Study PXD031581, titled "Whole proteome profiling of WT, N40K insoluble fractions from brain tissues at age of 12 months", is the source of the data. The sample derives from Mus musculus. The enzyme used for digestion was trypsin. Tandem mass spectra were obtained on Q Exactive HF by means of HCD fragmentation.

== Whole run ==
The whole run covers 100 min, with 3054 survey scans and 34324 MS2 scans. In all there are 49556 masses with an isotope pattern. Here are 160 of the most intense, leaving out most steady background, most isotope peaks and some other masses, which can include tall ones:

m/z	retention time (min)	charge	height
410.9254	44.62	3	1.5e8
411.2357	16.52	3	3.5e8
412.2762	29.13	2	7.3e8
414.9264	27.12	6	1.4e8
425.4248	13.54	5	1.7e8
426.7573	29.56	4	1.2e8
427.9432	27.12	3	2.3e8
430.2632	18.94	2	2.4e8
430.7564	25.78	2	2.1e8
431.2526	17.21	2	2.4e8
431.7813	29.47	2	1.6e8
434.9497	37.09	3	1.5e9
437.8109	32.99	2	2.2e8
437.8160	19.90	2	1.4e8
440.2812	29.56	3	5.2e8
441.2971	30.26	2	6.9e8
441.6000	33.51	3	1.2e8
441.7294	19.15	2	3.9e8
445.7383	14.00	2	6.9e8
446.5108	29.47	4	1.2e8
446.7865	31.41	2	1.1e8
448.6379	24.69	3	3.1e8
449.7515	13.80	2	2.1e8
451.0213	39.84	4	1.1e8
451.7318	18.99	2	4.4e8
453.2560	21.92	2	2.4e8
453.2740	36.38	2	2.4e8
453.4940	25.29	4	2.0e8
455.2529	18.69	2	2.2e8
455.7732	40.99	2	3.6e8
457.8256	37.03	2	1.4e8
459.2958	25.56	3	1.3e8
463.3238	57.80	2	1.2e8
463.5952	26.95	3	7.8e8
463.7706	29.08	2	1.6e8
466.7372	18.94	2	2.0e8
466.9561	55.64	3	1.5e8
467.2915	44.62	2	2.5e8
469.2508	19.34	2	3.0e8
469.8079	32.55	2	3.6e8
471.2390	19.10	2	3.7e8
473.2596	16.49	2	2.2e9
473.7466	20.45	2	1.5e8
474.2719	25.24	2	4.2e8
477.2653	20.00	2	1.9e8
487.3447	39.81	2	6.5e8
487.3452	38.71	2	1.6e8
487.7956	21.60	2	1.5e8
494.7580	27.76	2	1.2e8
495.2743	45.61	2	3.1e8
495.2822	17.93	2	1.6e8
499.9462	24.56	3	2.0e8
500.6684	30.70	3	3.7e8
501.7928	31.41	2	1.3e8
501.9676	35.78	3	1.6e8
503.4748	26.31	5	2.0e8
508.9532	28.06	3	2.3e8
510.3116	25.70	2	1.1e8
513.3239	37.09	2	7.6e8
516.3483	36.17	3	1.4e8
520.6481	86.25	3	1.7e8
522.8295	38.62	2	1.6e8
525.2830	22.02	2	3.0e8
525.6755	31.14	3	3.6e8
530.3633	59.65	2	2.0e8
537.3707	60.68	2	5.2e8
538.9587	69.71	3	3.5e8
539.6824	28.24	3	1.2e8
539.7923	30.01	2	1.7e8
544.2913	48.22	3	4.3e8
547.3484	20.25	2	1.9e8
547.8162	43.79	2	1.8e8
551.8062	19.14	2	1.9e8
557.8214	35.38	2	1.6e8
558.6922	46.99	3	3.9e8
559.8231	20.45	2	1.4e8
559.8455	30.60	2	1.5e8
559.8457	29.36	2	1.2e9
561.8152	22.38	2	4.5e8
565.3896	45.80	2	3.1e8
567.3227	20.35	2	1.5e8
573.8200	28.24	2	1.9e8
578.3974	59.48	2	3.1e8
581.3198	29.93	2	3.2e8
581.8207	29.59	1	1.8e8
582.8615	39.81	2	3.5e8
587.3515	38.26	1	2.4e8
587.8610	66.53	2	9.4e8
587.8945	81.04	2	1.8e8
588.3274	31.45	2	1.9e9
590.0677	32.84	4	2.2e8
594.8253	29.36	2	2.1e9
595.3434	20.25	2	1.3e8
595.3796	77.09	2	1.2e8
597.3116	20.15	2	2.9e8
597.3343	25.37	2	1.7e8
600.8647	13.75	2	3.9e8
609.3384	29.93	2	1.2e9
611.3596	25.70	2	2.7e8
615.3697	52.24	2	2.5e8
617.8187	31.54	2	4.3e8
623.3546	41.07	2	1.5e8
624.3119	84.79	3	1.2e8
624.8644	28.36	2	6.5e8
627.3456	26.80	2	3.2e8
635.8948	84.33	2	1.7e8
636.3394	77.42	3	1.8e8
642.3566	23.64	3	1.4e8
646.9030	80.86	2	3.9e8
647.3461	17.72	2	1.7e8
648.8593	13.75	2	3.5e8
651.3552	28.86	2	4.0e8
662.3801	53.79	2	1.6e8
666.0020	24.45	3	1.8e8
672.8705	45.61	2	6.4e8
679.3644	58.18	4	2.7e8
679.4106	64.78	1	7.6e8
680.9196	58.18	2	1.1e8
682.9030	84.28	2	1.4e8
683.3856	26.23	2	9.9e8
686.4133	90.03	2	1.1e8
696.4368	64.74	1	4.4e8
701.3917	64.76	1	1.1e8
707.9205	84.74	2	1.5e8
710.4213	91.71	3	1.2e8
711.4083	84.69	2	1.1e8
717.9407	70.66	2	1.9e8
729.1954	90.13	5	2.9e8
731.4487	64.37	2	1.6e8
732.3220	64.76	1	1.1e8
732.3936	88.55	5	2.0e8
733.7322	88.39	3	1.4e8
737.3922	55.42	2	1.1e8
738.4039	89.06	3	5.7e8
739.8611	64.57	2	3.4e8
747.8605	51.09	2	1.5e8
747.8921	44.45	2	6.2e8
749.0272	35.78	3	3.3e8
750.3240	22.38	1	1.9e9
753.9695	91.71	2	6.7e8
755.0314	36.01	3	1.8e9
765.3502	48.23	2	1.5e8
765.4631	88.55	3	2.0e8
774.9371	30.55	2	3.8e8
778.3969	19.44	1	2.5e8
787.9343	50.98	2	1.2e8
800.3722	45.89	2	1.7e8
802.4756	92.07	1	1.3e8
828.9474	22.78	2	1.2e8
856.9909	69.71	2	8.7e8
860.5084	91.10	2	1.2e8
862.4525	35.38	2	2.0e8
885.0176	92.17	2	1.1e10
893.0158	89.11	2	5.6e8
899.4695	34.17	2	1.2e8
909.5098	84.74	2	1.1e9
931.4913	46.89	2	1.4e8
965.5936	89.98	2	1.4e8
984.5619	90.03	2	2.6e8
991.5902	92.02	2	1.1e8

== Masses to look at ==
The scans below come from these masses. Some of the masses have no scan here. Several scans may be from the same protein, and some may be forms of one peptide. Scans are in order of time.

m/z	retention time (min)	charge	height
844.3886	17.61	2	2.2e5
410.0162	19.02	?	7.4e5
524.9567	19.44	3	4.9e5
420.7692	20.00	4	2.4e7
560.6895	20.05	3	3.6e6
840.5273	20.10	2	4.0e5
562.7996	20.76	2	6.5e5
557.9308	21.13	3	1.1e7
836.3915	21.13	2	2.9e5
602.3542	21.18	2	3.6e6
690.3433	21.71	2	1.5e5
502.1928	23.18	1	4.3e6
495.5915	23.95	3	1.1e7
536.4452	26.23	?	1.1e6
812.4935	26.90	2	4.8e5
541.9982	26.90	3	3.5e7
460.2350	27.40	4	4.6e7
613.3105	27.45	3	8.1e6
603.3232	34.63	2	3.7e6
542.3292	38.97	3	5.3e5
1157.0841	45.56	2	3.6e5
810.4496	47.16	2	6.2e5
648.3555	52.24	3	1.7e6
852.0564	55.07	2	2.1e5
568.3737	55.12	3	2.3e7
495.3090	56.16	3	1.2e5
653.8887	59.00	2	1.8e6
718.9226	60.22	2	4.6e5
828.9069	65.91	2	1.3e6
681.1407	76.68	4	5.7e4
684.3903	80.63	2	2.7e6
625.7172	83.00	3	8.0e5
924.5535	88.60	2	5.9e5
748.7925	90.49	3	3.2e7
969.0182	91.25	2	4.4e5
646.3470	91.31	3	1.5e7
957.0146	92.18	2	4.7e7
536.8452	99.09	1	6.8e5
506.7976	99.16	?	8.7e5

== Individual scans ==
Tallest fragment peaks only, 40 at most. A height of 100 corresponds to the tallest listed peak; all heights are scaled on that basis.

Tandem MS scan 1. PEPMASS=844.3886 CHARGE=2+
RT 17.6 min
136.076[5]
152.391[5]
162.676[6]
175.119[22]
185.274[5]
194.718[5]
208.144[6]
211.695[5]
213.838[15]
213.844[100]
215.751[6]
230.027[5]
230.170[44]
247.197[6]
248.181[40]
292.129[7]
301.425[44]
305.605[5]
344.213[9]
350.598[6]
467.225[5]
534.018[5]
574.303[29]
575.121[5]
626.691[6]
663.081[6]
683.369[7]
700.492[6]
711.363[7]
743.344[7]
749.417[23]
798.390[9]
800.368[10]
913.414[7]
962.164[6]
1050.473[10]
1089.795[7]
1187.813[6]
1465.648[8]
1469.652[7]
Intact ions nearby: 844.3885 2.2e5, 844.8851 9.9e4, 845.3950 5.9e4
Possible identities:
  (tmt)-NTEHSM(ox)NYQYR (almost certain)
Ion assignments: immonium Y at 136.076, y1 at 175.119, whole tag at 230.170, b1 at 344.213, b3 at 574.303, a4 at 683.369, b4 at 711.363, y5 at 743.344, b5 at 798.390, y7-CH4SO at 913.414, y8-CH4SO at 1050.473

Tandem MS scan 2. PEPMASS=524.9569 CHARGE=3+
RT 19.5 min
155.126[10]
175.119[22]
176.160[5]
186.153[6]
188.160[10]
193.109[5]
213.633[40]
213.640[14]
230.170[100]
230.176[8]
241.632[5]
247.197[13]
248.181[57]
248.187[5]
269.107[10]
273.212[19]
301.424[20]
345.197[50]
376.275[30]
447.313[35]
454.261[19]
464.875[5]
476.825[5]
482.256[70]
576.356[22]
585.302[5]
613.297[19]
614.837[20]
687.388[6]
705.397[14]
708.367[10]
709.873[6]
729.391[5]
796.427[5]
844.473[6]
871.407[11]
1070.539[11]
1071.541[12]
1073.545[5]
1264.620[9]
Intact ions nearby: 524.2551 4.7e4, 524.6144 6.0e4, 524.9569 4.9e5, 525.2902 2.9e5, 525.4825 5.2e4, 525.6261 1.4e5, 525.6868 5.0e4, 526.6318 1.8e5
Possible identities:
  (tmt)-DHMVREEAK(tmt) (almost certain)
Ion assignments: whole tag at 230.170, b2++ at 241.632, int HM at 269.107, b1 at 345.197, y1 at 376.275, y2 at 447.313, a2 at 454.261, b2 at 482.256, y3 at 576.356, a3 at 585.302, b3 at 613.297, y8++ at 614.837, y4-H2O at 687.388, y4 at 705.397, y5-NH3 at 844.473

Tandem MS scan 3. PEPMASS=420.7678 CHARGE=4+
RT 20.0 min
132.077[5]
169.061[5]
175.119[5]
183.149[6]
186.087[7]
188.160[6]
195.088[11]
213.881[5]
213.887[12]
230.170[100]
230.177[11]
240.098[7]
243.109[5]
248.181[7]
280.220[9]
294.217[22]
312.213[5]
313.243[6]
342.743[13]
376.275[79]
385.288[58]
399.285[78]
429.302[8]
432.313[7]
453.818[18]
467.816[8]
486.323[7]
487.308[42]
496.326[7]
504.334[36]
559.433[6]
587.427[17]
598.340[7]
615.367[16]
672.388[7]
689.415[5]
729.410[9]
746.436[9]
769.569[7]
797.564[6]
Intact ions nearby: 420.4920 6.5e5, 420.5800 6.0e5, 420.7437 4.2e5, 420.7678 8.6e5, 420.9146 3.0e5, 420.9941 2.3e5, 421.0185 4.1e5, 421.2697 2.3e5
Possible identities:
  (tmt)-K(tmt)PLHGGQQK(tmt) (almost certain)
Ion assignments: int GQ at 186.087, int HG at 195.088, whole tag at 230.170, int GGQ at 243.109, b1++ at 294.217, b4+++ at 312.213, b2++ at 342.743, y1 at 376.275, b3++ at 399.285, b4++ at 467.816, y2-H2O at 486.323, y2-NH3 at 487.308, b5++ at 496.326, y2 at 504.334, a1 at 559.433, b1 at 587.427, y3-NH3 at 615.367, y4-NH3 at 672.388, y4 at 689.415, y5-NH3 at 729.410, y5 at 746.436, a3 at 769.569, b3 at 797.564

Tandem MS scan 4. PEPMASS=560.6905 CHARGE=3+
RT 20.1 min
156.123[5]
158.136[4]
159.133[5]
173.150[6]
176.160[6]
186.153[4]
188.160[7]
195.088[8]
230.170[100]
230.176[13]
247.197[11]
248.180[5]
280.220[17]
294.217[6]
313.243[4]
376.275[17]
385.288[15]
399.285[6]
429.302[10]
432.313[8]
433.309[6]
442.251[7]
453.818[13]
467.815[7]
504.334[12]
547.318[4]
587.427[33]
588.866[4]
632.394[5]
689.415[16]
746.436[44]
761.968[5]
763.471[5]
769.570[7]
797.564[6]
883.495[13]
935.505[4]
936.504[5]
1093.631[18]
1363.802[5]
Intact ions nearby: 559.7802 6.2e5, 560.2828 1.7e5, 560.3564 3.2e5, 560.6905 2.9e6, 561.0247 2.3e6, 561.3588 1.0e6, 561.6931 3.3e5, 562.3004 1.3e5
Same neutral mass as scan 3, in a different charge state and at about the same time. Recurring here: scan 3's b1++, b3, b3++, b4++, y1, y2, y4 and y5.
Possible identities:
  (tmt)-K(tmt)PLHGGQQK(tmt) (almost certain)
Ion assignments: int HG at 195.088, whole tag at 230.170, b1++ at 294.217, y1 at 376.275, b3++ at 399.285, y6++ at 442.251, b4++ at 467.815, y2 at 504.334, y8++ at 547.318, b1 at 587.427, b7++ at 588.866, y3 at 632.394, y4 at 689.415, y5 at 746.436, a3 at 769.570, b3 at 797.564, y6 at 883.495, y8 at 1093.631

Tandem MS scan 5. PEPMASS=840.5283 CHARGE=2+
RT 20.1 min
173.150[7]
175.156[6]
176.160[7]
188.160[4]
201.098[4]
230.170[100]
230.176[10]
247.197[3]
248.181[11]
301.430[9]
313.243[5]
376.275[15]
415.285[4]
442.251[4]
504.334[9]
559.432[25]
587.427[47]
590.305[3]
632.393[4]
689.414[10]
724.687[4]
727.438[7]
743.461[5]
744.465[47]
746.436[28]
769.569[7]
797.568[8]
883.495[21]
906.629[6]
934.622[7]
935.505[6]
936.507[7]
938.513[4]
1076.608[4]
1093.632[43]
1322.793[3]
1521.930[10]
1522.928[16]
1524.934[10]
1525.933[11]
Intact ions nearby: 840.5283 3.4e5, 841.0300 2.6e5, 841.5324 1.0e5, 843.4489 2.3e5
The same neutral mass as scan 3, in a different charge state and at about the same time. The peaks in common include scan 3's b1, b3, y1, y2, y4 and y5.
Possible identities:
  (tmt)-K(tmt)PLHGGQQK(tmt) (almost certain)
Ion assignments: whole tag at 230.170, y1 at 376.275, y6++ at 442.251, y2 at 504.334, a1 at 559.432, b1 at 587.427, int PLHGGQ at 590.305, y3 at 632.393, y4 at 689.414, y5 at 746.436, a3 at 769.569, b3 at 797.568, y6 at 883.495, a4 at 906.629, b4 at 934.622, y8-NH3 at 1076.608, y8 at 1093.632

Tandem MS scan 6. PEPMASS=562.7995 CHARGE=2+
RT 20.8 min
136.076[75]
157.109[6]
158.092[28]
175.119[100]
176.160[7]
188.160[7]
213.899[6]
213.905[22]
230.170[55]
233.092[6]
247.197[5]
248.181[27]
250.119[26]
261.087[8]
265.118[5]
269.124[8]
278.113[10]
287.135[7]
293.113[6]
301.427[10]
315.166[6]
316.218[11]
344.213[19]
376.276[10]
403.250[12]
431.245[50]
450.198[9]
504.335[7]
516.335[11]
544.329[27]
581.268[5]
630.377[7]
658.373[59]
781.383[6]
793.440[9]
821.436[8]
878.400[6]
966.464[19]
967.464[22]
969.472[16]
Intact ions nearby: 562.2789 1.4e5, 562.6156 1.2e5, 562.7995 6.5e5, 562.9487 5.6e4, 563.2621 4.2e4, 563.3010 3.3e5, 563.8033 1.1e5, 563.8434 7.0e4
Possible identities:
  (tmt)-NSINYER (almost certain)
Ion assignments: immonium Y at 136.076, y1-H2O at 157.109, y1-NH3 at 158.092, y1 at 175.119, whole tag at 230.170, int NY-CO at 250.119, int YE-CO at 265.118, int NY at 278.113, y2-NH3 at 287.135, int YE at 293.113, int SIN at 315.166, a1 at 316.218, b1 at 344.213, a2 at 403.250, b2 at 431.245, y3-NH3 at 450.198, a3 at 516.335, b3 at 544.329, y4 at 581.268, a4 at 630.377, b4 at 658.373, y6 at 781.383, a5 at 793.440, b5 at 821.436

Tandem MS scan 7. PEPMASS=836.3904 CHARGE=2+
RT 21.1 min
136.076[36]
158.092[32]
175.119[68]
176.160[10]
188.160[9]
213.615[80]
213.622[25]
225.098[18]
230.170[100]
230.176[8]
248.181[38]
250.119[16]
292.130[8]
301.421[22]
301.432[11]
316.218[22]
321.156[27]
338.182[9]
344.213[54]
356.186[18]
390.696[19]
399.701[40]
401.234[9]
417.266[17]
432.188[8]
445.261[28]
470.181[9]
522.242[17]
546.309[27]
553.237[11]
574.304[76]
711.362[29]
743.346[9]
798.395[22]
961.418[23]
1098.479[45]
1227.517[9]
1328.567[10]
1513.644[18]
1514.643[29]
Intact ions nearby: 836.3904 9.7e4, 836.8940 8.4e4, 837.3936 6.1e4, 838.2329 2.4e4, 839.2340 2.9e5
Relative to scan 1, the neutral mass is about 16.00 Da lighter. Recurring here: scan 1's b1, b3, b4, b5, y1 and y5.
Possible identities:
  (tmt)-NTEHSMNYQYR (almost certain)
Ion assignments: immonium Y at 136.076, y1-NH3 at 158.092, y1 at 175.119, int HS at 225.098, whole tag at 230.170, int YQ at 292.130, a1 at 316.218, y2-NH3 at 321.156, y2 at 338.182, b1 at 344.213, b5-H2O++ at 390.696, b5++ at 399.701, a2 at 417.266, b2 at 445.261, int HSMN at 470.181, b7++ at 522.242, a3 at 546.309, b3 at 574.304, b4 at 711.362, y5 at 743.346, b5 at 798.395, y7 at 961.418, y8 at 1098.479, y9 at 1227.517, y10 at 1328.567

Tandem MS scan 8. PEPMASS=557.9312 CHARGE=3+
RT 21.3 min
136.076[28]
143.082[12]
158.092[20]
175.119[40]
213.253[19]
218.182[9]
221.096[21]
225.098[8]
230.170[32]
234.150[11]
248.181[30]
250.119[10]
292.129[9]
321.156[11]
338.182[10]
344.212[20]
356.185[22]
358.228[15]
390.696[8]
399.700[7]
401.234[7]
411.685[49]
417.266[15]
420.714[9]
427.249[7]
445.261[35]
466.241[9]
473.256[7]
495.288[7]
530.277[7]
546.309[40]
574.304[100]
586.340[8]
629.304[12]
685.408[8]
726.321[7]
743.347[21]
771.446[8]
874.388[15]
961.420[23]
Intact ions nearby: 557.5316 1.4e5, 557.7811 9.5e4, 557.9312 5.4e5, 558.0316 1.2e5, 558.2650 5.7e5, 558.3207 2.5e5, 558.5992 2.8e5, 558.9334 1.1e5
The same neutral mass as scan 7, in a different charge state and at about the same time. Shared peaks include that scan's b1, b2, b3, b5++, y1, y2, y5 and y7.
Possible identities:
  (tmt)-NTEHSMNYQYR (almost certain)
Ion assignments: immonium Y at 136.076, y1-NH3 at 158.092, y1 at 175.119, int HS at 225.098, whole tag at 230.170, int YQ at 292.129, y2-NH3 at 321.156, y2 at 338.182, b1 at 344.212, b4++ at 356.185, b5-H2O++ at 390.696, b5++ at 399.700, a2 at 417.266, b2-H2O at 427.249, b2 at 445.261, y3 at 466.241, a3 at 546.309, b3 at 574.304, y4 at 629.304, y5-NH3 at 726.321, y5 at 743.347, y6 at 874.388, y7 at 961.420

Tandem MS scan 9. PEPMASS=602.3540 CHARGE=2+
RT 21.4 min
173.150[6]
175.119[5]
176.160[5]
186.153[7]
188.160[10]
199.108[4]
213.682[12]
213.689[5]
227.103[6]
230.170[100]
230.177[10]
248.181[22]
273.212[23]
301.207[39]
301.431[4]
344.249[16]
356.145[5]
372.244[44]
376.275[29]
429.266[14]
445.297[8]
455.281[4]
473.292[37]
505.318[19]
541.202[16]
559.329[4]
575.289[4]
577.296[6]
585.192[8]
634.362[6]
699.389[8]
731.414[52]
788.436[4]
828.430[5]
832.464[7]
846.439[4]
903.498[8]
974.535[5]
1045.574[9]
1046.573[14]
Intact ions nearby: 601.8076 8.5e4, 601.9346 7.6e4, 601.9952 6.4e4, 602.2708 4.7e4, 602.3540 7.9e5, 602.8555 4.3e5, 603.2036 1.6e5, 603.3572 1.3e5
Possible identities:
  (tmt)-AATPEEK(tmt) (almost certain)
Ion assignments: int TP at 199.108, int PE at 227.103, whole tag at 230.170, a1 at 273.212, b1 at 301.207, a2 at 344.249, int PEE at 356.145, b2 at 372.244, y1 at 376.275, a3 at 445.297, b3-H2O at 455.281, b3 at 473.292, y2 at 505.318, y3 at 634.362, b5 at 699.389, y4 at 731.414, b6 at 828.430, y5 at 832.464, y6 at 903.498

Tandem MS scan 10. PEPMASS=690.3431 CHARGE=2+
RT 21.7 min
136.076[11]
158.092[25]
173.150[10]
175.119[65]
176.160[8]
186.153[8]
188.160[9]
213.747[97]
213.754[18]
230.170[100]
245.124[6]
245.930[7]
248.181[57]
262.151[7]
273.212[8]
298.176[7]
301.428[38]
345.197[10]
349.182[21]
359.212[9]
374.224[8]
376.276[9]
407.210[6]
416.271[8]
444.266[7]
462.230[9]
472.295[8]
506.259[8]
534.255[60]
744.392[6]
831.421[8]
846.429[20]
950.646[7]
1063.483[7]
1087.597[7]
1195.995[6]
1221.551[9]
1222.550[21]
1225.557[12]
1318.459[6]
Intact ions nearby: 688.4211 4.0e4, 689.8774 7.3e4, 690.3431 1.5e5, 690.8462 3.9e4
Possible identities:
  (tmt)-SGC(cam)PLSAESSR (almost certain)
Ion assignments: y1-NH3 at 158.092, y1 at 175.119, whole tag at 230.170, y2-NH3 at 245.124, y2 at 262.151, int PLS at 298.176, y3 at 349.182, b2 at 374.224, a3 at 506.259, b3 at 534.255, b5 at 744.392, b6 at 831.421, y8 at 846.429, y10 at 1063.483

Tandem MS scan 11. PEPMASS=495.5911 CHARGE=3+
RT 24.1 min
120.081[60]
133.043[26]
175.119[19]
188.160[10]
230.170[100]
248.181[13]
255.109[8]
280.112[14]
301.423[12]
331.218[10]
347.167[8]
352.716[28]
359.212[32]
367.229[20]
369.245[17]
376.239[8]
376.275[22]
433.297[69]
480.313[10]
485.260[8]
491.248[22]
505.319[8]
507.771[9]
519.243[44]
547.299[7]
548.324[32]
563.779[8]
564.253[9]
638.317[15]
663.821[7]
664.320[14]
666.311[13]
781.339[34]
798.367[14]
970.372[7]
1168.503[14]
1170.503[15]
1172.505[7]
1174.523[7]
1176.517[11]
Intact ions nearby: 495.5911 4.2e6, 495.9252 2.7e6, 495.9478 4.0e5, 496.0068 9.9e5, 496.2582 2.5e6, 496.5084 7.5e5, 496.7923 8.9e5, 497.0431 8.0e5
Possible identities:
  (tmt)-EC(cam)FDRDGK(tmt) (almost certain)
Ion assignments: immonium F at 120.081, immonium C(cam) at 133.043, whole tag at 230.170, a1 at 331.218, y4++ at 352.716, b1 at 359.212, y1 at 376.275, y2 at 433.297, a2 at 491.248, b2 at 519.243, y3 at 548.324, y7++ at 563.779, a3 at 638.317, b3 at 666.311, b4 at 781.339

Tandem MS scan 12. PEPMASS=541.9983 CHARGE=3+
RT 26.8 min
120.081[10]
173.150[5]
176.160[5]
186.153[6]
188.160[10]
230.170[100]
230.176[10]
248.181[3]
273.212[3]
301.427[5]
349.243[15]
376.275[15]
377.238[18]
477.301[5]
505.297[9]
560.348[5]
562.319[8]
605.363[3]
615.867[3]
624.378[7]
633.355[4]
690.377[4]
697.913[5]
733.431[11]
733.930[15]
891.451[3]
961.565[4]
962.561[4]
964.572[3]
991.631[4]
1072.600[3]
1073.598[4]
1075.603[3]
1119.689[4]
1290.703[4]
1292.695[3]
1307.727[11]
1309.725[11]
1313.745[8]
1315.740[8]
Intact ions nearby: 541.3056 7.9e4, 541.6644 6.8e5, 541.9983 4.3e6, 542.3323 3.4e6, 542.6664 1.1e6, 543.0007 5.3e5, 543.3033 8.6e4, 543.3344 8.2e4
Possible identities:
  (tmt)-FQGAGSNK(tmt)K(tmt) (almost certain)
Ion assignments: immonium F at 120.081, whole tag at 230.170, a1 at 349.243, y1 at 376.275, b1 at 377.238, a2 at 477.301, b2 at 505.297, y7++ at 560.348, b3 at 562.319, a4 at 605.363, y8-NH3++ at 615.867, y8++ at 624.378, b4 at 633.355, b5 at 690.377, b7 at 891.451, y5 at 991.631, y7 at 1119.689

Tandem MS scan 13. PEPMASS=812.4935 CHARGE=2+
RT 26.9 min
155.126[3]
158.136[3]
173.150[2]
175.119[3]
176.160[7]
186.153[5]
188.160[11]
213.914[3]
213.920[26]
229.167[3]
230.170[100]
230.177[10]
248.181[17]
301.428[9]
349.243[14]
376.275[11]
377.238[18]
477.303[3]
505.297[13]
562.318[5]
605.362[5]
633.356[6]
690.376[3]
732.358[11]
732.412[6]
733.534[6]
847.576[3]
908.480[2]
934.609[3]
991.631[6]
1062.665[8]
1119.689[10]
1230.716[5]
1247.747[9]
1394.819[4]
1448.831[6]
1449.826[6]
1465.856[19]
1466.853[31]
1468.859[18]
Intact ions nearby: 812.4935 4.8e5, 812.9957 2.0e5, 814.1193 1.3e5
Same neutral mass as scan 12, in a different charge state and at about the same time. Shared peaks include scan 12's b1, b2, b3, b4, b5, y1, y5 and y7.
Possible identities:
  (tmt)-FQGAGSNK(tmt)K(tmt) (almost certain)
Ion assignments: whole tag at 230.170, a1 at 349.243, y1 at 376.275, b1 at 377.238, a2 at 477.303, b2 at 505.297, b3 at 562.318, a4 at 605.362, b4 at 633.356, b5 at 690.376, y2 at 733.534, y3 at 847.576, y4 at 934.609, y5 at 991.631, y6 at 1062.665, y7 at 1119.689, y8 at 1247.747

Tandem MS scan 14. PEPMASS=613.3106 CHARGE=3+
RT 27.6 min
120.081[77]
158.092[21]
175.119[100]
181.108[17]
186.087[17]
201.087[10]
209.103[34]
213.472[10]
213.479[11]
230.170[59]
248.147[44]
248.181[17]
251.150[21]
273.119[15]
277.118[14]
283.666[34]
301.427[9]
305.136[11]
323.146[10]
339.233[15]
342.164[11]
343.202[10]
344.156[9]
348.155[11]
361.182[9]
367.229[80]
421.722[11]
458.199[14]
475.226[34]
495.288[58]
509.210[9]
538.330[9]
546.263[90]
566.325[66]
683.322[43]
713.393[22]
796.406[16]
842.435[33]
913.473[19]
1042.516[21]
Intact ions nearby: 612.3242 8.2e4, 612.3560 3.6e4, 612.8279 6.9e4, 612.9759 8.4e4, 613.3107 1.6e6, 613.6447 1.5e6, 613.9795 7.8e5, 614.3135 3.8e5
Possible identities:
  (tmt)-HQAFEAELHANADR (almost certain)
Ion assignments: immonium F at 120.081, y1-NH3 at 158.092, y1 at 175.119, int HA-CO at 181.108, int AN at 186.087, int EA at 201.087, int HA at 209.103, whole tag at 230.170, b2++ at 248.147, int LH at 251.150, y2-NH3 at 273.119, int FE at 277.118, b3++ at 283.666, int HAN at 323.146, a1 at 339.233, y6++ at 342.164, y3-NH3 at 344.156, int AFE at 348.155, y3 at 361.182, b1 at 367.229, b5++ at 421.722, y4-NH3 at 458.199, y4 at 475.226, b2 at 495.288, a3 at 538.330, y5 at 546.263, b3 at 566.325, y6 at 683.322, b4 at 713.393, y7 at 796.406, b5 at 842.435, b6 at 913.473, b7 at 1042.516

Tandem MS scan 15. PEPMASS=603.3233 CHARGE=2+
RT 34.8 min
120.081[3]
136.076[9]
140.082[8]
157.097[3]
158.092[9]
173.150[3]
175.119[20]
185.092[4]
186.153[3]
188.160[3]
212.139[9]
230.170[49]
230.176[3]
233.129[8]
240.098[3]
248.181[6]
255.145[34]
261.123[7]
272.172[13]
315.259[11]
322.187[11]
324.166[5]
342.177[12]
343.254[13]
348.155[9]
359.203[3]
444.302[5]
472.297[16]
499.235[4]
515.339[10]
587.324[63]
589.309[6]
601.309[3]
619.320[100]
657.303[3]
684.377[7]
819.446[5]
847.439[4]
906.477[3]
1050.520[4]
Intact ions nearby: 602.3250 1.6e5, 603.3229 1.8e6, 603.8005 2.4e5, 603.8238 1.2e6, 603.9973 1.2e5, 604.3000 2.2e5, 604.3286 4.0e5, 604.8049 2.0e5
Possible identities:
  (tmt)-IEDPYSPR (almost certain)
Ion assignments: immonium Y at 136.076, int SP-CO at 157.097, y1-NH3 at 158.092, y1 at 175.119, int SP at 185.092, whole tag at 230.170, int PY-CO at 233.129, y2-NH3 at 255.145, int PY at 261.123, y2 at 272.172, a1 at 315.259, y3-NH3 at 342.177, b1 at 343.254, int PYS at 348.155, y3 at 359.203, a2 at 444.302, b2 at 472.297, b3 at 587.324, y5-H2O at 601.309, y5 at 619.320, b4 at 684.377, a5 at 819.446, b5 at 847.439

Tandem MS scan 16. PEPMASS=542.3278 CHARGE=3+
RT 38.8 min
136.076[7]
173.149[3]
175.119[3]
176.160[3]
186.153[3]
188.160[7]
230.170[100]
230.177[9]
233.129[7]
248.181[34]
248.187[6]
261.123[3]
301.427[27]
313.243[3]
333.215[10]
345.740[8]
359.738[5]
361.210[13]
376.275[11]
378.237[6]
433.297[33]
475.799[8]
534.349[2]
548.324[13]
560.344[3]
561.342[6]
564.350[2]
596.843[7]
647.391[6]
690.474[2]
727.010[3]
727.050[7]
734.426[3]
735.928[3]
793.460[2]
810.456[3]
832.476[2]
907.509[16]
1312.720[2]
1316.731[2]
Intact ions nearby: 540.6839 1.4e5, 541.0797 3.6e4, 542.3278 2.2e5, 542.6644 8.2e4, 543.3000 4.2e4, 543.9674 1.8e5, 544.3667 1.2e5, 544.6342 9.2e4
Possible identities:
  (tmt)-MK(tmt)PYVDGK(tmt) (almost certain)
Ion assignments: immonium Y at 136.076, whole tag at 230.170, a1 at 333.215, b2++ at 359.738, b1 at 361.210, y1 at 376.275, y2 at 433.297, y3 at 548.324, b6++ at 596.843, y4 at 647.391, a2 at 690.474, y5 at 810.456, y6 at 907.509

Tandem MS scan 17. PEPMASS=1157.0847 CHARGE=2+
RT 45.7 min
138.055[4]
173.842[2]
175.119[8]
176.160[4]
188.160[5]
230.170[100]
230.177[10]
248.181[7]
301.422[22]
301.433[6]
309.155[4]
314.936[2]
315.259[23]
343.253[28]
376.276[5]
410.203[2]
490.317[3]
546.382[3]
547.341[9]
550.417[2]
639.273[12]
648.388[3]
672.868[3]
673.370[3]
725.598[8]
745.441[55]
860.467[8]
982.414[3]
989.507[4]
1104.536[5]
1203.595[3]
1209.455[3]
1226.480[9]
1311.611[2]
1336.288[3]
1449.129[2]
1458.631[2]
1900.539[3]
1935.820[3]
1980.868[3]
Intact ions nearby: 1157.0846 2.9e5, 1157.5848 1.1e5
Possible identities:
  (tmt)-LPPNTNDEVDEDPTGNK(tmt) (almost certain)
Ion assignments: whole tag at 230.170, int PPN at 309.155, a1 at 315.259, b1 at 343.253, y1 at 376.276, int PPNT at 410.203, y2 at 490.317, y3 at 547.341, int PPNTND at 639.273, y4 at 648.388, y5 at 745.441, y6 at 860.467, y7 at 989.507, y8 at 1104.536, y9 at 1203.595

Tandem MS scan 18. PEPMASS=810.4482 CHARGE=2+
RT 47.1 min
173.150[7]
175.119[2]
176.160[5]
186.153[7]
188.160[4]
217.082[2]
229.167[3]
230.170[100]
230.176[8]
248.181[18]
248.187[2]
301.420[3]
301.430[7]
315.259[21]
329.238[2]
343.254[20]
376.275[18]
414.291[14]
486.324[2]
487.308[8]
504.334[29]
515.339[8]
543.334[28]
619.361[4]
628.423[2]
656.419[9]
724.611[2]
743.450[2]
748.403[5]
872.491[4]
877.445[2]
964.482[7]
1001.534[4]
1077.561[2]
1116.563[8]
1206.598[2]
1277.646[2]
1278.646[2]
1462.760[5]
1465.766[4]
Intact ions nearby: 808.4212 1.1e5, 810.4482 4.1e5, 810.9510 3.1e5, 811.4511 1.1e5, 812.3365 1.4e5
Possible identities:
  (tmt)-IAELSEEDQK(tmt) (almost certain)
Ion assignments: int SE at 217.082, whole tag at 230.170, a1 at 315.259, b1 at 343.254, y1 at 376.275, b2 at 414.291, y2-H2O at 486.324, y2-NH3 at 487.308, y2 at 504.334, a3 at 515.339, b3 at 543.334, y3 at 619.361, a4 at 628.423, b4 at 656.419, b5 at 743.450, y4 at 748.403, b6 at 872.491, y5 at 877.445, y6 at 964.482, b7 at 1001.534, y7 at 1077.561, b8 at 1116.563, y8 at 1206.598, y9 at 1277.646, y9 iso1 at 1278.646

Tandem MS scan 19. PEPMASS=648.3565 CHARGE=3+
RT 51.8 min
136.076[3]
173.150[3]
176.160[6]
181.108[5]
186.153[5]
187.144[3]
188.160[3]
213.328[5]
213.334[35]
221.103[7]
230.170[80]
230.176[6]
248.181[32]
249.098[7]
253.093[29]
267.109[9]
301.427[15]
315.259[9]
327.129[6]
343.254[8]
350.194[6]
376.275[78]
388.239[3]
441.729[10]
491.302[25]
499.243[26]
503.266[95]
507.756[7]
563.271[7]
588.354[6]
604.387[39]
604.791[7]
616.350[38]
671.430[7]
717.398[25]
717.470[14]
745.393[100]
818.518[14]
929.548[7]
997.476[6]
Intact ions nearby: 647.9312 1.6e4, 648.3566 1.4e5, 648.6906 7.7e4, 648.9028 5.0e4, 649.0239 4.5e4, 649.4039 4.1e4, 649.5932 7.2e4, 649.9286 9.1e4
Possible identities:
  (tmt)-SADLEHDQTLLDK(tmt) (almost certain)
Ion assignments: whole tag at 230.170, int EH-H2O at 249.098, int HD at 253.093, int EH at 267.109, y1 at 376.275, b2 at 388.239, b6++ at 441.729, y2 at 491.302, b7++ at 499.243, b3 at 503.266, b8++ at 563.271, a4 at 588.354, y3 at 604.387, b9-H2O++ at 604.791, b4 at 616.350, a5 at 717.398, y4 at 717.470, b5 at 745.393, y5 at 818.518, y6-NH3 at 929.548, b7 at 997.476

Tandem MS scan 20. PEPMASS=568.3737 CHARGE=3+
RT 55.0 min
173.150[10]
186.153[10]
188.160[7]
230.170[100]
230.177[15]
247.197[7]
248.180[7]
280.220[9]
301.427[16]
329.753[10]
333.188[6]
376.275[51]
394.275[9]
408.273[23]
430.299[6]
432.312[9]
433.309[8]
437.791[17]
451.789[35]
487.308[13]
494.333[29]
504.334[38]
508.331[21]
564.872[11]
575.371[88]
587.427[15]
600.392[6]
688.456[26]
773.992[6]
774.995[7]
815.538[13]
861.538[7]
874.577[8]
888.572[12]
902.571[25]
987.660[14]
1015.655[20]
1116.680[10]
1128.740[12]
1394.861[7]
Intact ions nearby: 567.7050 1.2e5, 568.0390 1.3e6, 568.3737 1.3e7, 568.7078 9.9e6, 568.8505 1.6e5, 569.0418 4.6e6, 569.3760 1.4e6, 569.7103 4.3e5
Possible identities:
  (tmt)-K(tmt)VESLIAQK(tmt) (almost certain)
Ion assignments: whole tag at 230.170, y1 at 376.275, b3++ at 408.273, b4++ at 451.789, y2-NH3 at 487.308, y2 at 504.334, b5++ at 508.331, b6++ at 564.872, y3 at 575.371, b1 at 587.427, b7++ at 600.392, y4 at 688.456, b3 at 815.538, a4 at 874.577, y6 at 888.572, b4 at 902.571, a5 at 987.660, b5 at 1015.655, y8 at 1116.680, b6 at 1128.740

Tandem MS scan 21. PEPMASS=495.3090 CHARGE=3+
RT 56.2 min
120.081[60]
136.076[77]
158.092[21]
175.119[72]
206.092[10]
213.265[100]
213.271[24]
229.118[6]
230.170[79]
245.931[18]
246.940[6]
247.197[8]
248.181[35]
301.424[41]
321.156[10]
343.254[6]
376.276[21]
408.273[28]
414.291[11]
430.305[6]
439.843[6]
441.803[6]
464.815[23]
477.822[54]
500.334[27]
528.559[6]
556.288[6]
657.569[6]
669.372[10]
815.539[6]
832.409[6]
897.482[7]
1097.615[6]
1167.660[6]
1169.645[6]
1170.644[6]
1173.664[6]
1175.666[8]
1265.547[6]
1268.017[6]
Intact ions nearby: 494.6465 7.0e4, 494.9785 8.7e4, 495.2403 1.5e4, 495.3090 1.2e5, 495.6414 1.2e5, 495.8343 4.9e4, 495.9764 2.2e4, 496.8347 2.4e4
Possible identities:
  (tmt)-K(tmt)VEIAFYR (almost certain)
Ion assignments: immonium F at 120.081, immonium Y at 136.076, y1-NH3 at 158.092, y1 at 175.119, int VE at 229.118, whole tag at 230.170, y2-NH3 at 321.156, b3++ at 408.273, b4++ at 464.815, b5++ at 500.334, y4 at 556.288, y5 at 669.372, b3 at 815.539, y7 at 897.482

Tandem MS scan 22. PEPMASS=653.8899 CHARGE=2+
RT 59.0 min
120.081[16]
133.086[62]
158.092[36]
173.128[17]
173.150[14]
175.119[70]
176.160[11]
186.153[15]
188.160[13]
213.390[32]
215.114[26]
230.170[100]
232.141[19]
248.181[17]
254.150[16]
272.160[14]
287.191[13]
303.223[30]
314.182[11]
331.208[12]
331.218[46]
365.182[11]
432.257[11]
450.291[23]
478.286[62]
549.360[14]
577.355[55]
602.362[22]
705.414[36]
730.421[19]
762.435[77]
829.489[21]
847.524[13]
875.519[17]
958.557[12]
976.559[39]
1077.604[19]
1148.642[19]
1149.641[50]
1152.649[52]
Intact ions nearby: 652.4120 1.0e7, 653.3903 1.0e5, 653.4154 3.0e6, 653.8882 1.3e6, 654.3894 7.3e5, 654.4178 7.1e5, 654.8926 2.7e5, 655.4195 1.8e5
Possible identities:
  (tmt)-TFVQGLTVGR (almost certain)
Ion assignments: immonium F at 120.081, y1-NH3 at 158.092, y1 at 175.119, y2-NH3 at 215.114, whole tag at 230.170, y2 at 232.141, int GLT-H2O at 254.150, int GLT at 272.160, a1 at 303.223, y3-NH3 at 314.182, y3 at 331.208, b1 at 331.218, y4 at 432.257, a2 at 450.291, b2 at 478.286, a3 at 549.360, b3 at 577.355, y6 at 602.362, b4 at 705.414, y7 at 730.421, b5 at 762.435, y8 at 829.489, a6 at 847.524, b6 at 875.519, b7-H2O at 958.557, b7 at 976.559

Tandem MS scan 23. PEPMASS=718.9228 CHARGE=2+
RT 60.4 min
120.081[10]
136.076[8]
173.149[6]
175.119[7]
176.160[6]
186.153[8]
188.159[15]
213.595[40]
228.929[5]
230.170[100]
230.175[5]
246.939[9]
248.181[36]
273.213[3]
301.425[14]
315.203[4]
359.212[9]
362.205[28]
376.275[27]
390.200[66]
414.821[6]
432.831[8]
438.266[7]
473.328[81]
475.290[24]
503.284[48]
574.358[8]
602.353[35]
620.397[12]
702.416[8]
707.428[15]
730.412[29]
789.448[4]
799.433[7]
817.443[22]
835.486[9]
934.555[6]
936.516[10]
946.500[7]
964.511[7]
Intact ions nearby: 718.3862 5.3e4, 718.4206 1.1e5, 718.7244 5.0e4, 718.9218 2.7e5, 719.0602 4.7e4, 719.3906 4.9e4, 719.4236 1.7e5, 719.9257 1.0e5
Possible identities:
  (tmt)-C(cam)LVQSFPK(tmt) (almost certain)
Ion assignments: immonium F at 120.081, whole tag at 230.170, a1 at 362.205, y1 at 376.275, b1 at 390.200, y2 at 473.328, a2 at 475.290, b2 at 503.284, a3 at 574.358, b3 at 602.353, y3 at 620.397, a4 at 702.416, y4 at 707.428, b4 at 730.412, a5 at 789.448, b5-H2O at 799.433, b5 at 817.443, y5 at 835.486, y6 at 934.555, a6 at 936.516, b6-H2O at 946.500, b6 at 964.511

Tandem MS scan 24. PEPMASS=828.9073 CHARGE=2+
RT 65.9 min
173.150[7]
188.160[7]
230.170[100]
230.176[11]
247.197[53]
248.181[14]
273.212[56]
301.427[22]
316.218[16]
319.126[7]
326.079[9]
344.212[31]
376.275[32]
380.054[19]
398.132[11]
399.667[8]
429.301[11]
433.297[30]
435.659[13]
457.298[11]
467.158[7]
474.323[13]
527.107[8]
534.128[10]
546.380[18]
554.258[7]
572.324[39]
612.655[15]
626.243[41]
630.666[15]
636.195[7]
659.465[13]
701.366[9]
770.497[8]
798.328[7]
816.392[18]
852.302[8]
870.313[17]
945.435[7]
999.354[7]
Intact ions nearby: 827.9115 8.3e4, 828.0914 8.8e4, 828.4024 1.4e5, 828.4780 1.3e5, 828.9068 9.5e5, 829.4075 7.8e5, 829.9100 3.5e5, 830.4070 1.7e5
Possible identities: unidentified

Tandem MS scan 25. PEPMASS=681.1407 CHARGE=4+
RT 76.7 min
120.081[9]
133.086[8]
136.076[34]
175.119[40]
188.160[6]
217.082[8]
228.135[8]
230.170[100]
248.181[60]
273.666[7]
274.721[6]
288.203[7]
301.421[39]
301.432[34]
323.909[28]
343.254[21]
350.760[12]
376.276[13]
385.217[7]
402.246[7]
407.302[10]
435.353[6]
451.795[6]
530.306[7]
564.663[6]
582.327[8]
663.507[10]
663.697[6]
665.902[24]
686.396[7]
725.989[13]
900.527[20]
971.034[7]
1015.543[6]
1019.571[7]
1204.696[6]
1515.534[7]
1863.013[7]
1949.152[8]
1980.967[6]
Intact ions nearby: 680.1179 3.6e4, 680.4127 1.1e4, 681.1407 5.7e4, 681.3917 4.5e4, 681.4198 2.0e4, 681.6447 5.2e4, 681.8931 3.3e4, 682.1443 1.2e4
Possible identities:
  (tmt)-K(tmt)LLVSSEDYGRDLTGVQNLR (almost certain)
Ion assignments: immonium Y at 136.076, y1 at 175.119, whole tag at 230.170, y2 at 288.203, b2++ at 350.760, y3-NH3 at 385.217, y3 at 402.246, b3++ at 407.302, y4 at 530.306, b8++ at 665.902, y6 at 686.396, y8 at 900.527

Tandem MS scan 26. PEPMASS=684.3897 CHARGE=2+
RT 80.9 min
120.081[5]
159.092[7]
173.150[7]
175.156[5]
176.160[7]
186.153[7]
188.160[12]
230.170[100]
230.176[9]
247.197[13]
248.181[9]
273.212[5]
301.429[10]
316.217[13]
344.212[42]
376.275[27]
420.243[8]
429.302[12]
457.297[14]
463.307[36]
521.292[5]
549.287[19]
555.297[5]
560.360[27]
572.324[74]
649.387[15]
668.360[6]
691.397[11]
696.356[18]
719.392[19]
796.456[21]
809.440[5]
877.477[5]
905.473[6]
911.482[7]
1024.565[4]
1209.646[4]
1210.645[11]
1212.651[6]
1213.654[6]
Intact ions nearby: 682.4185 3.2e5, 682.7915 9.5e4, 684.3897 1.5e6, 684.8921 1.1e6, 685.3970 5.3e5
Possible identities:
  (tmt)-NLDFWSK(tmt) (almost certain)
Ion assignments: immonium F at 120.081, immonium W at 159.092, whole tag at 230.170, a1 at 316.217, b1 at 344.212, y1 at 376.275, a2 at 429.302, b2 at 457.297, y2 at 463.307, b3-NH3 at 555.297, b3 at 572.324, y3 at 649.387, a4 at 691.397, b4 at 719.392, y4 at 796.456, a5 at 877.477, b5 at 905.473, y5 at 911.482, y6 at 1024.565

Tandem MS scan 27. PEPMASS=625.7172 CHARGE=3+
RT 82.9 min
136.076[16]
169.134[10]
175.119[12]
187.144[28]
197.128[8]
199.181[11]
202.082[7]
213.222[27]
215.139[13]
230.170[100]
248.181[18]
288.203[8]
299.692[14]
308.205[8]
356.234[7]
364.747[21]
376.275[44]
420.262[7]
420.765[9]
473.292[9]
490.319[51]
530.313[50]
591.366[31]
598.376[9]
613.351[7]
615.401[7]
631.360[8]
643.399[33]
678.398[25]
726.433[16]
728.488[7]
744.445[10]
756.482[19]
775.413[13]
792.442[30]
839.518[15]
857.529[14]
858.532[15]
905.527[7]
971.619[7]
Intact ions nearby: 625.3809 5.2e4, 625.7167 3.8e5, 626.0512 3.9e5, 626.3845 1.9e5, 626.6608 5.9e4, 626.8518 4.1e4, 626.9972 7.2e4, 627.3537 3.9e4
Possible identities:
  K(tmt)GDILTLLNSTNK(tmt) (about even)
  (tmt)-KGDILTLLNSTNK(tmt) (about even)
Positional isomers that this scan does not fully resolve.
Ion assignments (first sequence): int LT-CO at 187.144, int LT-H2O at 197.128, int NS at 202.082, int LT at 215.139, whole tag at 230.170, y1 at 376.275, b6-H2O++ at 420.262, y2-NH3 at 473.292, y2 at 490.319, b3 at 530.313, y3 at 591.366, a4 at 615.401, b4 at 643.399, y4 at 678.398, a5 at 728.488, b5 at 756.482, y5-NH3 at 775.413, y5 at 792.442, b6-H2O at 839.518, b6 at 857.529, b6 iso1 at 858.532, y6 at 905.527

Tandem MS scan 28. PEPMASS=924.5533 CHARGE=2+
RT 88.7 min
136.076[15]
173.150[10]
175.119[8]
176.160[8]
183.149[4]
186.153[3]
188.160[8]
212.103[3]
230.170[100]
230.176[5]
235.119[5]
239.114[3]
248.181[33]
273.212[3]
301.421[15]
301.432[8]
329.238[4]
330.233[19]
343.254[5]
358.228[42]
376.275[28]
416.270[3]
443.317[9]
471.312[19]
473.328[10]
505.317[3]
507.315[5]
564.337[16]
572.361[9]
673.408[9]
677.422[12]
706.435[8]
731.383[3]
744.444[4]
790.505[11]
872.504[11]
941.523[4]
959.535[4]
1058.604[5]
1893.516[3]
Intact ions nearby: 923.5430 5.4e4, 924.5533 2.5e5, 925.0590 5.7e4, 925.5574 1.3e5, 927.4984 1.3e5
Possible identities:
  (tmt)-QITTAQSVILGMK(tmt) (almost certain)
Ion assignments: whole tag at 230.170, a1 at 330.233, b1 at 358.228, y1 at 376.275, a2 at 443.317, b2 at 471.312, y2 at 507.315, y3 at 564.337, b3 at 572.361, b4 at 673.408, y4 at 677.422, b5 at 744.444, y5 at 790.505, b6 at 872.504, b7-H2O at 941.523, b7 at 959.535, b8 at 1058.604

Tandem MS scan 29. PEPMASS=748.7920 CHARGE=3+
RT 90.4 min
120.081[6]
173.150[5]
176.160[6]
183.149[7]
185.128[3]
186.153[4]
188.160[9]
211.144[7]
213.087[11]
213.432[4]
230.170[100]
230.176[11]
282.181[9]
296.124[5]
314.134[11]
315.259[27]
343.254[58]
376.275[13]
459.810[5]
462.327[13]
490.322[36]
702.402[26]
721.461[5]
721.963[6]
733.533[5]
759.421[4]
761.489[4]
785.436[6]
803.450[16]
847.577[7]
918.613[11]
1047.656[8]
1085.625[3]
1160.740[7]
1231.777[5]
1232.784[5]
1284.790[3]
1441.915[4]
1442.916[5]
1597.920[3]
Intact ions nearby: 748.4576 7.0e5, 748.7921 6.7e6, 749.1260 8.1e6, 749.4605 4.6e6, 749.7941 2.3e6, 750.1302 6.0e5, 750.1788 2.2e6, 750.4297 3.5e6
Possible identities:
  (tmt)-LFPDTPLALEANK(tmt)K(tmt) (almost certain)
Ion assignments: immonium F at 120.081, int PL-CO at 183.149, int LA at 185.128, int PL at 211.144, int PD at 213.087, whole tag at 230.170, int PLA at 282.181, int PDT-H2O at 296.124, int PDT at 314.134, a1 at 315.259, b1 at 343.254, y1 at 376.275, y4++ at 459.810, a2 at 462.327, b2 at 490.322, b4 at 702.402, y9++ at 721.461, y9++ iso1 at 721.963, y2 at 733.533, b5-H2O at 785.436, b5 at 803.450, y3 at 847.577, y4 at 918.613, y5 at 1047.656, y6 at 1160.740, y7 at 1231.777, y7 iso1 at 1232.784, y9 at 1441.915, y9 iso1 at 1442.916

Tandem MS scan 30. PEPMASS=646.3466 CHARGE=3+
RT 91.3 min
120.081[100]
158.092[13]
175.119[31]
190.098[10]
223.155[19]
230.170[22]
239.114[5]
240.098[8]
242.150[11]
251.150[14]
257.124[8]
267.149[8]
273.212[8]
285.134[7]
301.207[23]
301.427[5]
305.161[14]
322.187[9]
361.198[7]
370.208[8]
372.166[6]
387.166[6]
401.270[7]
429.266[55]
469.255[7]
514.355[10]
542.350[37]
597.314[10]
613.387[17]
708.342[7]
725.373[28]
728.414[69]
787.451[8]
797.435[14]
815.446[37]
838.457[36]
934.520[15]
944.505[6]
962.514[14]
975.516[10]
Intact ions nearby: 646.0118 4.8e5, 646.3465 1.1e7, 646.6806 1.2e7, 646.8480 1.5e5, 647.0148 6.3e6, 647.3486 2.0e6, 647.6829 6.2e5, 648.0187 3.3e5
Possible identities:
  (tmt)-AQLADSFHLQQFFR (almost certain)
Ion assignments: immonium F at 120.081, y1-NH3 at 158.092, y1 at 175.119, int HL-CO at 223.155, whole tag at 230.170, int QL at 242.150, int HL at 251.150, int QQ at 257.124, a1 at 273.212, int FH at 285.134, b1 at 301.207, y2-NH3 at 305.161, y2 at 322.187, int LQQ at 370.208, int SFH at 372.166, a2 at 401.270, b2 at 429.266, y3 at 469.255, a3 at 514.355, b3 at 542.350, y4 at 597.314, b4 at 613.387, y5-NH3 at 708.342, y5 at 725.373, b5 at 728.414, a6 at 787.451, b6-H2O at 797.435, b6 at 815.446, y6 at 838.457, a7 at 934.520, b7-H2O at 944.505, b7 at 962.514, y7 at 975.516

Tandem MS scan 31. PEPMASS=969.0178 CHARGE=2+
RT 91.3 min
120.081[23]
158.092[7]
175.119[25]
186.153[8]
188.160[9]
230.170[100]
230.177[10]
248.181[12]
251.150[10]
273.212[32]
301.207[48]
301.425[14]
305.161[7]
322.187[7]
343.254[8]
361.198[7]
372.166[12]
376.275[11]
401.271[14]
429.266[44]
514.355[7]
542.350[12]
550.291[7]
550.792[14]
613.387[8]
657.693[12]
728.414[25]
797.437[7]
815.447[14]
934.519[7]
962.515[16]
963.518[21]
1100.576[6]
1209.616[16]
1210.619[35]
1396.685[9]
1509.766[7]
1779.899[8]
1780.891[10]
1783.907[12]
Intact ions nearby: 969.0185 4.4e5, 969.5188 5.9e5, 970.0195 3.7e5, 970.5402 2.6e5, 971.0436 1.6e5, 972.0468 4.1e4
Same neutral mass as scan 30, in a different charge state and at about the same time. Recurring here: that scan's b2, b3, b4, b5, b6, b7, y1 and y2.
Possible identities:
  (tmt)-AQLADSFHLQQFFR (almost certain)
Ion assignments: immonium F at 120.081, y1-NH3 at 158.092, y1 at 175.119, whole tag at 230.170, int HL at 251.150, a1 at 273.212, b1 at 301.207, y2-NH3 at 305.161, y2 at 322.187, int SFH at 372.166, a2 at 401.271, b2 at 429.266, a3 at 514.355, b3 at 542.350, b8++ at 550.291, b4 at 613.387, b5 at 728.414, b6-H2O at 797.437, b6 at 815.447, a7 at 934.519, b7 at 962.515, y9 at 1209.616

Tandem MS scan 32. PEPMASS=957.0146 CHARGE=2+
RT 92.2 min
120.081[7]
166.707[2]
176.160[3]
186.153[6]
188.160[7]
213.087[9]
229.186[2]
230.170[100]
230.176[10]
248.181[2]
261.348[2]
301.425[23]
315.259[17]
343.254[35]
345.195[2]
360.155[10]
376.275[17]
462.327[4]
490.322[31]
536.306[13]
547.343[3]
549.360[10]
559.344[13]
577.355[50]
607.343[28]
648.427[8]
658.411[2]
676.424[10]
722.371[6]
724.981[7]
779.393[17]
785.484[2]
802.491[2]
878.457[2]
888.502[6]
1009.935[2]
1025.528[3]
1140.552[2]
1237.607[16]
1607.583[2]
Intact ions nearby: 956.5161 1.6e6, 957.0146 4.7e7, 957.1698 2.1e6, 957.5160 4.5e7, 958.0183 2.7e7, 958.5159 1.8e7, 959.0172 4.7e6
Possible identities:
  (tmt)-LFSVPDFVGDAC(cam)K(tmt) (almost certain)
Ion assignments: immonium F at 120.081, int PD at 213.087, whole tag at 230.170, a1 at 315.259, b1 at 343.254, int PDF at 360.155, y1 at 376.275, a2 at 462.327, b2 at 490.322, y2 at 536.306, a3 at 549.360, b3-H2O at 559.344, b3 at 577.355, y3 at 607.343, a4 at 648.427, b4-H2O at 658.411, b4 at 676.424, y4 at 722.371, y5 at 779.393, y6 at 878.457, b6 at 888.502, y7 at 1025.528, y8 at 1140.552, y9 at 1237.607

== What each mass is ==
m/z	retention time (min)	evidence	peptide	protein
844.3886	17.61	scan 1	(tmt)-NTEHSM(ox)NYQYR	Ilf3
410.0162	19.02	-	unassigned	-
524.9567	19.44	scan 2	(tmt)-DHMVREEAK(tmt)	Unc13a
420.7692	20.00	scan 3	(tmt)-K(tmt)PLHGGQQK(tmt)	Ilf3
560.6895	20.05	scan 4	(tmt)-K(tmt)PLHGGQQK(tmt)	Ilf3
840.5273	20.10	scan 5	(tmt)-K(tmt)PLHGGQQK(tmt)	Ilf3
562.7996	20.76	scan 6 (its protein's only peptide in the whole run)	(tmt)-NSINYER	Bmpr2 (rests on one peptide)
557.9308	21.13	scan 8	(tmt)-NTEHSMNYQYR	Ilf3
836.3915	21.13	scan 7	(tmt)-NTEHSMNYQYR	Ilf3
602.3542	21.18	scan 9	(tmt)-AATPEEK(tmt)	Unc13a
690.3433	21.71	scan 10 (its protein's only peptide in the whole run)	(tmt)-SGC(cam)PLSAESSR	Dock6 (rests on one peptide)
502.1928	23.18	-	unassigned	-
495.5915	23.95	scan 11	(tmt)-EC(cam)FDRDGK(tmt)	Mvp
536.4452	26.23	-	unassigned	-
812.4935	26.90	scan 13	(tmt)-FQGAGSNK(tmt)K(tmt)	Ilf3
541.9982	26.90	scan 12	(tmt)-FQGAGSNK(tmt)K(tmt)	Ilf3
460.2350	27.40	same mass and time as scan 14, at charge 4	(tmt)-HQAFEAELHANADR	Sptan1
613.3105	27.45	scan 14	(tmt)-HQAFEAELHANADR	Sptan1
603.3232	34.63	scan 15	(tmt)-IEDPYSPR	Lamb1
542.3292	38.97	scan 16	(tmt)-MK(tmt)PYVDGK(tmt)	Sptan1
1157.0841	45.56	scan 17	(tmt)-LPPNTNDEVDEDPTGNK(tmt)	Sf3b3
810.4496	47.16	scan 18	(tmt)-IAELSEEDQK(tmt)	Gtpbp4
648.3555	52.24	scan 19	(tmt)-SADLEHDQTLLDK(tmt)	Clasp1
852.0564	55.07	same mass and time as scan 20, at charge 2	(tmt)-K(tmt)VESLIAQK(tmt)	Lamb1
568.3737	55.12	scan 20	(tmt)-K(tmt)VESLIAQK(tmt)	Lamb1
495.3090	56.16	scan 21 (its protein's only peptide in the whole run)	(tmt)-K(tmt)VEIAFYR	Kcnh2 (rests on one peptide)
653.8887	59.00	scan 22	(tmt)-TFVQGLTVGR	Gpc6
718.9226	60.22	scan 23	(tmt)-C(cam)LVQSFPK(tmt)	Nwd2
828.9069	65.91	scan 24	unassigned	-
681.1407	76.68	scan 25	(tmt)-K(tmt)LLVSSEDYGRDLTGVQNLR	Sptan1
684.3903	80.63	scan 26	(tmt)-NLDFWSK(tmt)	Unc13a
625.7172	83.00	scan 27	K(tmt)GDILTLLNSTNK(tmt) (site uncertain)	Sptan1
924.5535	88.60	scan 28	(tmt)-QITTAQSVILGMK(tmt)	Nwd2
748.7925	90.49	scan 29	(tmt)-LFPDTPLALEANK(tmt)K(tmt)	Ilf3
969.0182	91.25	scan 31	(tmt)-AQLADSFHLQQFFR	Sptan1
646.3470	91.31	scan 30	(tmt)-AQLADSFHLQQFFR	Sptan1
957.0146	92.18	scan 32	(tmt)-LFSVPDFVGDAC(cam)K(tmt)	Mvp
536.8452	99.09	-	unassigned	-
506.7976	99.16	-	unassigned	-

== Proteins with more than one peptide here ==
- Scans 1, 3, 4, 5, 7, 8, 12, 13 and 29: 4 peptides of Interleukin enhancer-binding factor 3 (Ilf3, Q9Z1X4). These scans cover residues 566-574, 588-601, 735-743 and 888-898 of its 898 residues.
- Scans 2, 9 and 26: 3 peptides of Protein unc-13 homolog A (Unc13a, Q4KUS2). These scans cover residues 414-420, 1053-1059 and 1453-1461 of its 1712 residues.
- Scans 11 and 32: 2 peptides of Major vault protein (Mvp, Q9EQK5). These scans cover residues 181-188 and 561-573 of its 861 residues.
- Scans 14, 16, 25, 27, 30 and 31: 5 peptides of Spectrin alpha chain, non-erythrocytic 1 (Sptan1, P16546). These scans cover residues 567-580, 990-1002, 1592-1605, 1784-1803 and 2445-2452 of its 2472 residues.
- Scans 15 and 20: 2 peptides of Laminin subunit beta-1 (Lamb1, P02469). These scans cover residues 216-223 and 1700-1708 of its 1786 residues.
- Scans 23 and 28: 2 peptides of NACHT and WD repeat domain-containing protein 2 (Nwd2, Q6P5U7). These scans cover residues 480-487 and 1004-1016 of its 1742 residues.